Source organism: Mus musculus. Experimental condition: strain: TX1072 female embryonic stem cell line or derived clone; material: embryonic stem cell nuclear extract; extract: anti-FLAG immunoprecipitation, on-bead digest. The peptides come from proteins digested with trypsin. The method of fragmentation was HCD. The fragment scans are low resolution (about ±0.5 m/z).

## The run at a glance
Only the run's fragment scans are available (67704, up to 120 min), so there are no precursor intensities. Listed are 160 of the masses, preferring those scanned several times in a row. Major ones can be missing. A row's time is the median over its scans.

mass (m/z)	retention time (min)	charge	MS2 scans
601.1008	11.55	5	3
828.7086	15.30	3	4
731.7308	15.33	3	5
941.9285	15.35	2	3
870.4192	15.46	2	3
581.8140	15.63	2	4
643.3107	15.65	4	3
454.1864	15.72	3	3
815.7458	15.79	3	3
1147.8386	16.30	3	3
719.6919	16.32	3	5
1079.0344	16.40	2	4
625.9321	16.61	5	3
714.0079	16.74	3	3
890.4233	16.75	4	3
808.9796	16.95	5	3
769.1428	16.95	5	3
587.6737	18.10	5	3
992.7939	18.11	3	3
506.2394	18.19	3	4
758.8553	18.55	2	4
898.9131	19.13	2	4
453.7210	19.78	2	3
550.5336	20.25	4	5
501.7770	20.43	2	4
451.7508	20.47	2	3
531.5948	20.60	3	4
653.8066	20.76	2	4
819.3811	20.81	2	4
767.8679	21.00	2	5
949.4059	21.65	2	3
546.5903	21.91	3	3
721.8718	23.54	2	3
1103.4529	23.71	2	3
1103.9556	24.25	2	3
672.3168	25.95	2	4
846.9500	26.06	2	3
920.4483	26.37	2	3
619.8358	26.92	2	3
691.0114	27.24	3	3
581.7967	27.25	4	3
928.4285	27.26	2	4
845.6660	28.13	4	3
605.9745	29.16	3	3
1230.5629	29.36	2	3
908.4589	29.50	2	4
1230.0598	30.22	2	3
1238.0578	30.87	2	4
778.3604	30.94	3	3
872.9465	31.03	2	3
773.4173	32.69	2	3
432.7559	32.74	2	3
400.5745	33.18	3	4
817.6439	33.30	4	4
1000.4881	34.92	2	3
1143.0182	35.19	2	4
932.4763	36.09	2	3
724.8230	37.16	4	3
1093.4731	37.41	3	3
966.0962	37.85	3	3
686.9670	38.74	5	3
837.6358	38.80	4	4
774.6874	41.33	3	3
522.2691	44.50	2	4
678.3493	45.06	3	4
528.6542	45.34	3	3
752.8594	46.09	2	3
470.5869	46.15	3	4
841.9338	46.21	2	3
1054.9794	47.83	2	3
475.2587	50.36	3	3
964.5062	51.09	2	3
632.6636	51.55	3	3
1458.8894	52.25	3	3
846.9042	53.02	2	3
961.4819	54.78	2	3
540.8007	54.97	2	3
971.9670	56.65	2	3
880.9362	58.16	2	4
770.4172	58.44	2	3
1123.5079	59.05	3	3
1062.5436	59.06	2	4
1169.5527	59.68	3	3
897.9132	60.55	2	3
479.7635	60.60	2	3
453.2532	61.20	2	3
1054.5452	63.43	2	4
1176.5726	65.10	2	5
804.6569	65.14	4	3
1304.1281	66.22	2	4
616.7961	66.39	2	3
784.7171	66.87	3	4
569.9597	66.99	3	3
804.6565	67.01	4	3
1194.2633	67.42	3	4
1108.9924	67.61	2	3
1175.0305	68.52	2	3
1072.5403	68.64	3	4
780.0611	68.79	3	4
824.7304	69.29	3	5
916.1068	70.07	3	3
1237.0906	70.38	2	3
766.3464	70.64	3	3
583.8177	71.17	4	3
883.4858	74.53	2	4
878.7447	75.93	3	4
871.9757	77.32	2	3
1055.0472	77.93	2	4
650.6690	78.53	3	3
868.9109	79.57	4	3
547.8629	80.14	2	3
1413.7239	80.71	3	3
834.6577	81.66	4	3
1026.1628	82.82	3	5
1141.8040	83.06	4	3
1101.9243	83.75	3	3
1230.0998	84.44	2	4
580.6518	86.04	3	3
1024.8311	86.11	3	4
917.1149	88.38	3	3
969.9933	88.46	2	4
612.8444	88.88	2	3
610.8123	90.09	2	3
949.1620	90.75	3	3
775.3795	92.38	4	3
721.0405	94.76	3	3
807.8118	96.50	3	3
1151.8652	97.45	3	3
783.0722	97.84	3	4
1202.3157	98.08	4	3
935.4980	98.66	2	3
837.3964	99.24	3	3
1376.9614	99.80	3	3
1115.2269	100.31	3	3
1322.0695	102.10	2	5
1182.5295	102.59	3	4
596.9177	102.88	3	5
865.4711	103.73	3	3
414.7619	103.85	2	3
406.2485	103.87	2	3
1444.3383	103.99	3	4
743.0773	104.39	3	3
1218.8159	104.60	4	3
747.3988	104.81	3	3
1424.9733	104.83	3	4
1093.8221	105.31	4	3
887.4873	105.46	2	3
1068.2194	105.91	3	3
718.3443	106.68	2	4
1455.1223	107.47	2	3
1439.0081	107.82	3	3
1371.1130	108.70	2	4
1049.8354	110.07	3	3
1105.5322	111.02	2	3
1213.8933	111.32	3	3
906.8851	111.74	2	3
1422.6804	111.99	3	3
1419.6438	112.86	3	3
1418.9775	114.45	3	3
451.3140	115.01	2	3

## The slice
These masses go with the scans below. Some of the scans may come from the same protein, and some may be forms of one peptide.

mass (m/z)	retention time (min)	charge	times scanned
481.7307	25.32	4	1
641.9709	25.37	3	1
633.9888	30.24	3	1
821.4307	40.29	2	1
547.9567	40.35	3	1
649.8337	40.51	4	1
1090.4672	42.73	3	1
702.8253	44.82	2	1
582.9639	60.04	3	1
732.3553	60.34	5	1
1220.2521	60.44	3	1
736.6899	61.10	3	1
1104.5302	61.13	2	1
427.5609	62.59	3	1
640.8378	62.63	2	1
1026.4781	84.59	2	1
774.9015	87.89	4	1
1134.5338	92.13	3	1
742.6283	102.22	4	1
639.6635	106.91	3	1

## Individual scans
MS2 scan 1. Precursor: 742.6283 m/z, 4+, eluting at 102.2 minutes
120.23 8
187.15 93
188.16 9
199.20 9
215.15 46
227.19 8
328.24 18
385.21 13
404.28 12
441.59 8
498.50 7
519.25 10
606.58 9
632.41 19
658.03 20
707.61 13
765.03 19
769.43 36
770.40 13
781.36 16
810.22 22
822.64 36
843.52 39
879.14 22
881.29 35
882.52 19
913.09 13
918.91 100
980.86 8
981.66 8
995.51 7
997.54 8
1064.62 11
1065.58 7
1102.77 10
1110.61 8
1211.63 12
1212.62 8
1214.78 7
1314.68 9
Marked peaks: y24 3+ (918.91), a2 (187.15), b2 (215.15), y22 3+ (843.52), y6 (769.43), y14 2+ (822.64), y15 2+ or b16 2+ (879.14), y21 3+ (810.22), y11 2+ (658.03), y13 2+ (765.03), y7 (882.52), y5 (632.41), b3 (328.24), y20 3+ (781.36), y6 iso1 (770.40), y6 2+ (385.21), y12 2+ (707.61), y10 or b11 (1211.63), y3 (404.28), b10 (1064.62), y19 2+ (1102.77), y4 (519.25), y11 (1314.68), b11 2+ or y10 2+ (606.58), immonium F (120.23), y9 (1110.61), y17 2+ (980.86), y7 2+ (441.59), b10 iso1 (1065.58), y21 2+ (1214.78), y8 (995.51), y8 2+ (498.50)
Best hit: TLLIVSHDQGFLDDVCTDIIHLDTQR
Reliability: near certain, 99%
Other contenders: none

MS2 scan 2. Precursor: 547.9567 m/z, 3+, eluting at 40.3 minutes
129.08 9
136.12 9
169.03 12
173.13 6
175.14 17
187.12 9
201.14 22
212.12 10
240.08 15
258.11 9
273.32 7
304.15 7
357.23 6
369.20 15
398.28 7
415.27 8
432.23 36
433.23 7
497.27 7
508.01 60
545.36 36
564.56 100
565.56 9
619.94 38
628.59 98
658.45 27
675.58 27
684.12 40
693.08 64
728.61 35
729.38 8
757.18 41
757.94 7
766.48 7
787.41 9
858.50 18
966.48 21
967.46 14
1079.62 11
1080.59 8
Marked peaks: y9 2+ (564.56), y10 2+ (628.59), y11 2+ (693.08), y8 2+ (508.01), y13 2+ (757.18), y11-H2O 2+ (684.12), y3 (432.23), y4 (545.36), y12 2+ (728.61), y5 (658.45), b9-H2O (966.48), y7 (858.50), y1 (175.14), b3-H2O (240.08), b4-H2O (369.20), b9-H2O iso1 (967.46), b2-H2O (169.03), b10-H2O (1079.62), y6 (787.41), b2 (187.12), b3 (258.11), y3-NH3 (415.27), y2 (304.15), y3 iso1 (433.23), b7-H2O (766.48), y4 2+ (273.32), b5-H2O (497.27)
Best hit: EGAEQLRAELLQER
Reliability: near certain, 99%
Other contenders: none

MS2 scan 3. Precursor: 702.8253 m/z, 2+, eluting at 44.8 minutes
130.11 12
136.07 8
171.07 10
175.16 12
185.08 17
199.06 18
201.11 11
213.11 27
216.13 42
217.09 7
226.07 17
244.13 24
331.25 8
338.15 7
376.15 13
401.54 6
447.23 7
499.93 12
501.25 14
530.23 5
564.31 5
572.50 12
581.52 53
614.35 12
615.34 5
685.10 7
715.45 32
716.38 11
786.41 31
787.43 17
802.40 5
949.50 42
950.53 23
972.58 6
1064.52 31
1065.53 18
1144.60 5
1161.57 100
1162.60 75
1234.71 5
Marked peaks: y9 (1161.57), y9 iso1 (1162.60), y9 2+ (581.52), a2 (216.13), y7 (949.50), y5 (715.45), y8 (1064.52), y6 (786.41), b2 (244.13), y7 iso1 (950.53), y8 iso1 (1065.53), b2-H2O (226.07), y6 iso1 (787.43), y3 (501.25), y4 (614.35), y9-H2O 2+ (572.50), y1 (175.16), y5 iso1 (716.38), immonium Y (136.07), y2 (338.15), y4 iso1 (615.34), y9-NH3 (1144.60)
Best hit: NEPDYATLYYR
Reliability: near certain, 99%
Other contenders: none

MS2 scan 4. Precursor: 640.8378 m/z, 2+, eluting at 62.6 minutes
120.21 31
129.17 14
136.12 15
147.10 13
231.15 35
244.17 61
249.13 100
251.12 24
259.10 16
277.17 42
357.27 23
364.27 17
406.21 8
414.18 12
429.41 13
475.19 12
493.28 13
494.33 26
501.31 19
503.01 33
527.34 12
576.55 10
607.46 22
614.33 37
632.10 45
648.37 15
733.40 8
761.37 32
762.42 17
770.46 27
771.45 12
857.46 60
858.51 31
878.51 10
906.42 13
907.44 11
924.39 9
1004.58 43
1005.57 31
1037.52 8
Marked peaks: a2 (249.13), y2 (244.17), y7 (857.46), p-H2O 2+ (632.10), y8 (1004.58), b2 (277.17), y8 2+ (503.01), immonium F (120.21), y7 iso1 (858.51), y8 iso1 (1005.57), y6 (770.46), y4 (494.33), y3 (357.27), y5 (607.46), b2-H2O (259.10), immonium Y (136.12), y1-H2O (129.17), y7 2+ (429.41), b7-H2O (906.42), b4-H2O (493.28), y1 (147.10), y6 iso1 (771.45), y9 2+ (576.55), b7 (924.39), b8 (1037.52), b3-H2O (406.21)
Best hit: EFFSYLHLPK
Reliability: near certain, 99%
Other contenders: none

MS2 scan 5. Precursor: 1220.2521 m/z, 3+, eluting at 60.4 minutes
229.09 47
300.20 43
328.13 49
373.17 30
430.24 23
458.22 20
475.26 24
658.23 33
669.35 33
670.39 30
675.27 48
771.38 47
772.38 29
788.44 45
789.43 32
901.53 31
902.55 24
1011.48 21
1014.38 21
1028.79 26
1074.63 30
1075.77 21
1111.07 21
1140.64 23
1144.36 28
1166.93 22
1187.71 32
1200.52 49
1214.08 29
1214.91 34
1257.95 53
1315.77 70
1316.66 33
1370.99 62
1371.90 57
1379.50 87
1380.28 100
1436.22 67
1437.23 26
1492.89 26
Marked peaks: y23 2+ (1379.50), y22 2+ (1315.77), y24 2+ (1436.22), y21 2+ (1257.95), b4 (328.13), y20 2+ (1200.52), b7 (675.27), b3 (229.09), b8-NH3 (771.38), b8 (788.44), y6 (669.35), b7-NH3 (658.23), b9 (901.53), y3 (373.17), b8-NH3 iso1 (772.38), y29 3+ or b11 (1144.36), y25 2+ (1492.89), b5 (475.26), y28 3+ (1111.07), b10-H2O (1011.48), b5-NH3 (458.22)
Best hit: GGNVFEALIQDDSEEEEEEEEN[Deamidated]RVLKPAKPEK
Reliability: long shot, 30%
Other contenders: none

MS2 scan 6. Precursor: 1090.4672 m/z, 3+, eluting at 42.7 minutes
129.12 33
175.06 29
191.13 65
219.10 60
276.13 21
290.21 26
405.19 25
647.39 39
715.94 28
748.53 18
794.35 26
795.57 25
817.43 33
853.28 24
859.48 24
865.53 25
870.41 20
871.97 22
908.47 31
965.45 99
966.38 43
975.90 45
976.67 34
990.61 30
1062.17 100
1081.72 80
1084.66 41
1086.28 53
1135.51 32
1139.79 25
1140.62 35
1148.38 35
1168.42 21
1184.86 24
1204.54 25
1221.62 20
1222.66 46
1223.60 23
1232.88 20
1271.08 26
Marked peaks: y8 (965.45), a2 (191.13), b2 (219.10), y11 (1222.66), y8 iso1 (966.38), p-H2O 3+ (1084.66), y5 (647.39), y1-H2O (129.12), y10 (1135.51), y7 (908.47), y6 (794.35), y11-H2O (1204.54), y3 (405.19), y11 iso1 (1223.60), y2 (276.13), y23 2+ (1232.88)
Best hit: AFLDGDADAHQNNSTSSNSDSGIGNFNQEEK
Reliability: very likely, 90%
Other contenders: none

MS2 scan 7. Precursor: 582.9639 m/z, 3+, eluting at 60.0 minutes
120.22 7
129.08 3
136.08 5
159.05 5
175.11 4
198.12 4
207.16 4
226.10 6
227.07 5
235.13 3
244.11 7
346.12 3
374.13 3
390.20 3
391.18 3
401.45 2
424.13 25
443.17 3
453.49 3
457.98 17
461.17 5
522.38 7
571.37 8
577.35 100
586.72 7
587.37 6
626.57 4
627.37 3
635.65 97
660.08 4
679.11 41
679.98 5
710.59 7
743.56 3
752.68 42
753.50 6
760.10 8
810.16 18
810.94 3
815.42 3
Marked peaks: p-H2O 3+ (577.35), y12 2+ (635.65), y14 2+ (752.68), y13 2+ (679.11), y12 3+ (424.13), y15 2+ (810.16), y9 2+ (457.98), immonium F (120.22), y10 2+ (522.38), b2-H2O (226.10), b4-NH3 (461.17), y1 (175.11), b3 (391.18), b3-NH3 (374.13), b7-H2O (815.42), y4 (390.20), y8 2+ (401.45)
Best hit: QDFSPEELRAALAGSR
Reliability: near certain, 99%
Other contenders: none

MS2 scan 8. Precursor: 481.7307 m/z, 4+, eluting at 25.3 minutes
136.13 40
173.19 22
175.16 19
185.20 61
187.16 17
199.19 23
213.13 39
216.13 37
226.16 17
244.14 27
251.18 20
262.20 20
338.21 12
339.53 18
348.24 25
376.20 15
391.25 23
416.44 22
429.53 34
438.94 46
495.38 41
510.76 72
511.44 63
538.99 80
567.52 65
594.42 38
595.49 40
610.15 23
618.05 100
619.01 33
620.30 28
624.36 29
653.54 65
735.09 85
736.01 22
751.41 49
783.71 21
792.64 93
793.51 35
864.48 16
Marked peaks: y9 2+ (618.05), y12 2+ (792.64), y11 2+ (735.09), y7 2+ (510.76), y8 2+ (567.52), y10 2+ (653.54), immonium Y (136.13), a2 (216.13), b2 (244.14), y3-H2O (391.25), y1 (175.16), b2-H2O (226.16)
Best hit: NEPDYATLYYREHPR
Reliability: near certain, 99%
Other contenders: none

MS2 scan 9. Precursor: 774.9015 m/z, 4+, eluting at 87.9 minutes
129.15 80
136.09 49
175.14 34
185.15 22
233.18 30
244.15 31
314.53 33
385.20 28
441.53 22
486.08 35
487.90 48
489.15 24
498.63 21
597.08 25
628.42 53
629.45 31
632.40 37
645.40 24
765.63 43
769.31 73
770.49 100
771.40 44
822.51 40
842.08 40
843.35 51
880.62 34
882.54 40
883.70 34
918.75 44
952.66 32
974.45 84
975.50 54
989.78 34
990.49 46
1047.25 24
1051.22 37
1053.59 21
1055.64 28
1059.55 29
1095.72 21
Marked peaks: p-H2O 4+ (770.49), y6 (769.31), y22 3+ (843.35), y24 3+ (918.75), y7 (882.54), y14 2+ (822.51), b15 2+ (842.08), b19 2+ (1051.22), y5 (632.40), y1 (175.14), y16 2+ (952.66), y6 2+ (385.20), b11 2+ (597.08), y8 2+ (498.63)
Best hit: KTLLIVSHDQGFLDDVCTDIIHLDTQR at M+1
Reliability: near certain, 98%
Other contenders: none

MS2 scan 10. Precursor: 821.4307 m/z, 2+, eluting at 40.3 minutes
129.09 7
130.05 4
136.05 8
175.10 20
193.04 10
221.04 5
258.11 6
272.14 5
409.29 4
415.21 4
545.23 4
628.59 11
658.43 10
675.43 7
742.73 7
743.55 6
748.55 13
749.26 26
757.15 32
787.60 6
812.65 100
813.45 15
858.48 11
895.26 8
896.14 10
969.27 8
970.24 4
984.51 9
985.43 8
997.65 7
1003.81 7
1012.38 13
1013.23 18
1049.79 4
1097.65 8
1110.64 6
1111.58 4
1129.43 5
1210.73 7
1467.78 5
The same neutral mass as scan 2, in a different charge state and at about the same time. Shared peaks include scan 2's b3, y1, y4, y5, y6, y7, y10 2+ and y13 2+.
Marked peaks: p-H2O 2+ (812.65), y13 2+ (757.15), y1 (175.10), y10 2+ (628.59), y7 (858.48), y5 (658.43), b9 (984.51), b10 (1097.65), b11 (1210.73), y8-NH3 (997.65), b3 (258.11), y9-NH3 (1110.64), y6 (787.60), b13 (1467.78), y4 (545.23), y3-NH3 (415.21), y9-NH3 iso1 (1111.58)
Best hit: EGAEQLRAELLQER
Reliability: near certain, 99%
Other contenders: none

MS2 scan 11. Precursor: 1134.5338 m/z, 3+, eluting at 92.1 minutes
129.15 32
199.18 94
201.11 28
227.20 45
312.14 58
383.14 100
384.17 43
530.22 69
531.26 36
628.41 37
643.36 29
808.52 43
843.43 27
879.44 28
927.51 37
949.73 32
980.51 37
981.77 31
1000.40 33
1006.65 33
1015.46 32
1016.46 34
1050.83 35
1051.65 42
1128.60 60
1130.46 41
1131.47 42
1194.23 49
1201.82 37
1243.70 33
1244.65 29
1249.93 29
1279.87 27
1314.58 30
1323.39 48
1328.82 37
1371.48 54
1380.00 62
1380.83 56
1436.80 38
Marked peaks: a2 (199.18), p-H2O 3+ (1128.60), b21 2+ (1194.23), b2 (227.20), y14 2+ (808.52), y9 (1130.46), y18 2+ (1050.83), b9 (1016.46), b18-H2O 2+ (1006.65), y10 (1243.70), y8 (1015.46), y22 2+ (1314.58), y21 2+ (1249.93), y10 iso1 (1244.65), y6 (843.43), b23 2+ (1279.87)
Best hit: LITETNCQLWVVEEQGVSQ[Deamidated]IDGDFDDYKR
Reliability: toss-up, 55%
Other contenders: LITETNCQLWVVEEQ[Deamidated]GVSQIDGDFDDYKR, long shot, 20%

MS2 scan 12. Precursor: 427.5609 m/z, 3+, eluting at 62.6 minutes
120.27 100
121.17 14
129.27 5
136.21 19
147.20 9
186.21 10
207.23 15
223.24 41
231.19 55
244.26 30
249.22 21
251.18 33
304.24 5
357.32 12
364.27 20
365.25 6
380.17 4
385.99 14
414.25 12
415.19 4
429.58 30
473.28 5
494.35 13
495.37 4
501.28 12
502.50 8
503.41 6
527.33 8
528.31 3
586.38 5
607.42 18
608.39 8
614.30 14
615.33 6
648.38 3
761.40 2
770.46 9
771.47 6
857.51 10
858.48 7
The same neutral mass as scan 4, at another charge and at about the same time. Shared peaks include scan 4's y1, y2, y3, y4, y5, y6, y7 and y7 2+.
Marked peaks: immonium F (120.27), y2 (244.26), y7 2+ (429.58), a2 (249.22), immonium Y (136.21), y5 (607.42), y6 2+ (385.99), y4 (494.35), y3 (357.32), y7 (857.51), y6 (770.46), y1 (147.20), y5 iso1 (608.39), y7 iso1 (858.48), y5 2+ (304.24), y4 iso1 (495.37)
Best hit: EFFSYLHLPK
Reliability: near certain, 99%
Other contenders: none

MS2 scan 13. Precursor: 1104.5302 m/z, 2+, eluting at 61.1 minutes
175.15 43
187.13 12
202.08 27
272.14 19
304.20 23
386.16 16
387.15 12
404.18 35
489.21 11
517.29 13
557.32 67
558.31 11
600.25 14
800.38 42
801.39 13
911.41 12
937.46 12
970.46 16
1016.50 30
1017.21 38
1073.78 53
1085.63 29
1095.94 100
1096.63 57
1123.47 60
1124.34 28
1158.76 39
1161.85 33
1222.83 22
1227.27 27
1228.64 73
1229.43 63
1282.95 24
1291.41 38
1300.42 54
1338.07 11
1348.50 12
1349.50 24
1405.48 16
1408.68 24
Marked peaks: p-H2O 2+ (1095.94), b5 (557.32), y1 (175.15), b7 (800.38), y12 (1408.68), y2 (304.20), y10 (1222.83), b2 (272.14), b7 iso1 (801.39), b5 iso1 (558.31)
Best hit: RDLGDQDVSNSFTQVLEER
Reliability: very likely, 90%
Other contenders: none

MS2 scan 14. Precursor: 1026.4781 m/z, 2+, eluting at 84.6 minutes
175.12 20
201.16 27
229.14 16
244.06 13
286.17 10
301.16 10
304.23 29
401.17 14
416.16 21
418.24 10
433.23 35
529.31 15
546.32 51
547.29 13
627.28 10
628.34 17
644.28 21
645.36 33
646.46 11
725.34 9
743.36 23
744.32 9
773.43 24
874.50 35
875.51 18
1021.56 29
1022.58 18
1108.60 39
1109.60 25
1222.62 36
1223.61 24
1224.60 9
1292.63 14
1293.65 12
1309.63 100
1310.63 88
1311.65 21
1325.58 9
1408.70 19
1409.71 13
Against scan 13, this peptide measures about 156.10 Da lighter. Shared peaks include scan 13's y1, y2, y10 and y12. Moved by the same mass: scan 13's b5 to 401.17 (b4 here), b7 to 644.28 (b6 here).
Marked peaks: y11 (1309.63), y11 iso1 (1310.63), y4 (546.32), y9 (1108.60), y10 (1222.62), y3 (433.23), y7 (874.50), y5 (645.36), y2 (304.23), y8 (1021.56), a2 (201.16), y9 iso1 (1109.60), y6 (773.43), y10 iso1 (1223.61), b7 (743.36), y3-NH3 (416.16), b6 (644.28), y1 (175.12), y12 (1408.70), y7 iso1 (875.51), y8 iso1 (1022.58), y5-NH3 (628.34), b2 (229.14), b5 or y4-NH3 (529.31), y11-NH3 (1292.63), b4 (401.17), y12 iso1 (1409.71), y4 iso1 (547.29), y11-NH3 iso1 (1293.65), y5 iso1 (646.46), b6-NH3 (627.28), b3 (286.17), b7 iso1 (744.32), b7-H2O (725.34)
Best hit: DLGDQDVSNSFTQVLEER
Reliability: near certain, 99%
Other contenders: none

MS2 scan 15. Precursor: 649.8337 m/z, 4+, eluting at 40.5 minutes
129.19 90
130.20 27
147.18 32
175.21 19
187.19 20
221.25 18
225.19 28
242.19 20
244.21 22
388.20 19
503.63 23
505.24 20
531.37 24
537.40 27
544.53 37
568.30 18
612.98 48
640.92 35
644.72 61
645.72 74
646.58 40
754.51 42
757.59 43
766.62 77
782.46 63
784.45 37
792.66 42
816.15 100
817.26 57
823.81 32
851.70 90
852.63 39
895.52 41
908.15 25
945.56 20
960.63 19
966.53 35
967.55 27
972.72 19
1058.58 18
Marked peaks: y14 2+ (816.15), y15 2+ (851.70), y1-H2O (129.19), y13 2+ (766.62), p-H2O 4+ (645.72), b6 (782.46), b7 (895.52), y14 3+ (544.53), b8 (966.53), y1 (147.18), y21 3+ (823.81), b8 iso1 (967.55), y16 2+ (908.15), y8 (960.63), y3 or y6 2+ (388.20), y17 2+ (972.72), y15 3+ (568.30)
Best hit: KTFFEELAVEDKQAGEEEKLQK
Reliability: near certain, 99%
Other contenders: none

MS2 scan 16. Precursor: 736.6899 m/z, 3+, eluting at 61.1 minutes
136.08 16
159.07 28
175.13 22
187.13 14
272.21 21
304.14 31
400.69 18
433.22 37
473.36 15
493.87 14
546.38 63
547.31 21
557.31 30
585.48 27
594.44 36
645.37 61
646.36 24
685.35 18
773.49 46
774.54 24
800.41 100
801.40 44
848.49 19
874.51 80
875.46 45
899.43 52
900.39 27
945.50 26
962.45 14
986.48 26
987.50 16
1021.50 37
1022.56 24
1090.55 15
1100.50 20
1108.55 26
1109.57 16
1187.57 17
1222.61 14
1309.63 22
The same neutral mass as scan 13, in a different charge state and at about the same time. Recurring here: scan 13's b2, b5, b7, y1, y2 and y10.
Marked peaks: b7 (800.41), y7 (874.51), y4 (546.38), y5 (645.37), b8 (899.43), y6 (773.49), y7 iso1 (875.46), b7 iso1 (801.40), y3 (433.22), y8 (1021.50), b11 2+ (594.44), y2 (304.14), b5 (557.31), b11-H2O 2+ (585.48), b8 iso1 (900.39), b9 (986.48), y9 (1108.55), y6 iso1 (774.54), y5 iso1 (646.36), y8 iso1 (1022.56), y1 (175.13), y11 (1309.63), y4 iso1 (547.31), b2 (272.21), b10 (1100.50), b7 2+ (400.69), b6 (685.35), b11 (1187.57), y9 iso1 (1109.57), b9 iso1 (987.50), y9-H2O (1090.55), y10 (1222.61), b9 2+ (493.87)
Best hit: RDLGDQDVSNSFTQVLEER
Reliability: near certain, 99%
Other contenders: none

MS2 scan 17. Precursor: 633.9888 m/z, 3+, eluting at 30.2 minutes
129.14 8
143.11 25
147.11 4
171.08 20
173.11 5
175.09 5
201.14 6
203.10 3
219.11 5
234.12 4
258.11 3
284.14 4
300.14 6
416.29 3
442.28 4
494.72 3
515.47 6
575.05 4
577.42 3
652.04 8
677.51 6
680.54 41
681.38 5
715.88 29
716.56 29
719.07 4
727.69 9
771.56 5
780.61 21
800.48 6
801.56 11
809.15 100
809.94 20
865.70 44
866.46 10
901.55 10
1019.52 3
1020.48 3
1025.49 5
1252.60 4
Marked peaks: y16 2+ (809.15), y17 2+ (865.70), y13 2+ (680.54), y14 2+ (715.88), a2 (143.11), y15 2+ (780.61), b2 (171.08), y12 2+ (652.04), y9 2+ (515.47), y1 (175.09), y15-H2O 2+ (771.56), a5 (442.28), b3 (284.14), y3 (416.29), y17 3+ (577.42)
Best hit: GLLGEAGGSEAREGAEQLR
Reliability: near certain, 99%
Other contenders: none

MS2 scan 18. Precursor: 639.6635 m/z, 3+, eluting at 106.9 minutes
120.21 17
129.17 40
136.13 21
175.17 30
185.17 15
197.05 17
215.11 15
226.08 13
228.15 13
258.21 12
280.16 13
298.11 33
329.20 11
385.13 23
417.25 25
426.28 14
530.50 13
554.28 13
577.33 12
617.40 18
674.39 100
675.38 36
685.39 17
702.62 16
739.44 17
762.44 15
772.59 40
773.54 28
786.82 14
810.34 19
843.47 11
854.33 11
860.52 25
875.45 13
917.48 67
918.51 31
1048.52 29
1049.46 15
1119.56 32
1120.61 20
Marked peaks: y6 (674.39), y9 (917.48), y6 iso1 (675.38), b3-H2O (298.11), y11 (1119.56), y9 iso1 (918.51), y1 (175.17), y10 (1048.52), y8 (860.52), y3 (417.25), b4-H2O (385.13), y11 iso1 (1120.61), y5 (617.40), b8 or b16-H2O 2+ (685.39), b2-H2O (197.05), y10 iso1 (1049.46), b2 (215.11), b10-H2O 2+ (426.28)
Best hit: [Acetyl]-ATTSGPAGIAMGSVGSLLER
Reliability: near certain, 99%
Other contenders: none

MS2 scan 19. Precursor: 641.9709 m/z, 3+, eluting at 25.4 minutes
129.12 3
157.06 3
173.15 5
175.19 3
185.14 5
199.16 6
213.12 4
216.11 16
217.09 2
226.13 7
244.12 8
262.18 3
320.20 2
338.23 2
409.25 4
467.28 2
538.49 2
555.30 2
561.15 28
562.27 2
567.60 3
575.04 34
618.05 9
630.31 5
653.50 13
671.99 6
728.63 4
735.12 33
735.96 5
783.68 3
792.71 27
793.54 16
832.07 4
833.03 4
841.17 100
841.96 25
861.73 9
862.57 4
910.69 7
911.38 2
Same neutral mass as scan 8, at another charge and at about the same time. Recurring here: scan 8's b2, y1, y8 2+, y9 2+, y10 2+, y11 2+ and y12 2+.
Marked peaks: y13 2+ (841.17), y11 2+ (735.12), y13 3+ (561.15), y12 2+ (792.71), a2 (216.11), y10 2+ (653.50), y9 2+ (618.05), b2 (244.12), b2-H2O (226.13), y13-H2O 2+ (832.07), y3 (409.25), y8 2+ (567.60), y1 (175.19), y1-H2O (157.06)
Best hit: NEPDYATLYYREHPR
Reliability: near certain, 99%
Other contenders: none

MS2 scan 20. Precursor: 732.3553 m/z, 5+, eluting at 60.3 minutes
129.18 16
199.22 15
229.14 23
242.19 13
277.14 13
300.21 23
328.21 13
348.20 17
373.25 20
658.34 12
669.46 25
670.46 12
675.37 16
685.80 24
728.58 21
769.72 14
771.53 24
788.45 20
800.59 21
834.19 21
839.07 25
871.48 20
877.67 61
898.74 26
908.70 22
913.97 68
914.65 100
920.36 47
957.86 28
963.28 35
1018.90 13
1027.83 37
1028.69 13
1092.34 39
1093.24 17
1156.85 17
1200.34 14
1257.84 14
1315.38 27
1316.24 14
Marked peaks: y23-H2O 3+ (913.97), y18 2+ (1092.34), y17 2+ (1027.83), y16 2+ (963.28), y24 3+ (957.86), y22 2+ (1315.38), y15 2+ (898.74), y21 3+ (839.07), y6 (669.46), y19 3+ or b8-NH3 (771.53), a4 (300.21), b3 (229.14), y14 2+ (834.19), y20 3+ (800.59), y18 3+ (728.58), b8 (788.45), y3 (373.25), y19 2+ (1156.85), y1-H2O (129.18), b7 (675.37), y13 2+ (769.72), y21 2+ (1257.84), y20 2+ (1200.34), b4 (328.21), y6 iso1 (670.46), b7-NH3 (658.34)
Best hit: GGNVFEALIQDDSEEEEEEEENRVLKPAKPEK
Reliability: near certain, 99%
Other contenders: none

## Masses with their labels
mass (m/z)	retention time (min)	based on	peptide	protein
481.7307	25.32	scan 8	NEPDYATLYYREHPR	N4bp3
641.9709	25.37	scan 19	NEPDYATLYYREHPR	N4bp3
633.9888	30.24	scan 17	GLLGEAGGSEAREGAEQLR	N4bp3
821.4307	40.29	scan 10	EGAEQLRAELLQER	N4bp3
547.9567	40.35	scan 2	EGAEQLRAELLQER	N4bp3
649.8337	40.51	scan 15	KTFFEELAVEDKQAGEEEKLQK	Abcf1
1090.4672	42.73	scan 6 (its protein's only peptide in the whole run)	AFLDGDADAHQNNSTSSNSDSGIGNFNQEEK	Rgs12 (rests on one peptide)
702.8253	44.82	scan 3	NEPDYATLYYR	N4bp3
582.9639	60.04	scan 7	QDFSPEELRAALAGSR	N4bp3
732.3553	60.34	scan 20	GGNVFEALIQDDSEEEEEEEENRVLKPAKPEK	Abcf1
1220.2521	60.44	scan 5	GGNVFEALIQDDSEEEEEEEEN[Deamidated]RVLKPAKPEK (only a guess)	Abcf1, if the peptide is right
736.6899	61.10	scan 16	RDLGDQDVSNSFTQVLEER	N4bp3
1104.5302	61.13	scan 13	RDLGDQDVSNSFTQVLEER	N4bp3
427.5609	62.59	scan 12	EFFSYLHLPK	N4bp3
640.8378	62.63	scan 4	EFFSYLHLPK	N4bp3
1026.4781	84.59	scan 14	DLGDQDVSNSFTQVLEER	N4bp3
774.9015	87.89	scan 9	KTLLIVSHDQGFLDDVCTDIIHLDTQR at M+1	Abcf1
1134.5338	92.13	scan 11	LITETNCQLWVVEEQGVSQ[Deamidated]IDGDFDDYKR (uncertain)	Abcf1, if the peptide is right
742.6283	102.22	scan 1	TLLIVSHDQGFLDDVCTDIIHLDTQR	Abcf1
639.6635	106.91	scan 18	[Acetyl]-ATTSGPAGIAMGSVGSLLER	N4bp3

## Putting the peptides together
- Scans 1, 9, 15 and 20: 4 peptides of ATP-binding cassette sub-family F member 1 (Abcf1, Q6P542). These scans cover residues 39-60, 126-157 and 491-517 of its 837 residues. Scans 5 and 11 may belong here too.
- Scans 2, 3, 4, 7, 8, 10, 12, 13, 14, 16, 17, 18 and 19: 9 peptides of NEDD4-binding protein 3 (N4bp3, Q8C7U1). These scans cover residues 2-37, 54-63, 75-89, 264-282 and 444-469 of its 537 residues.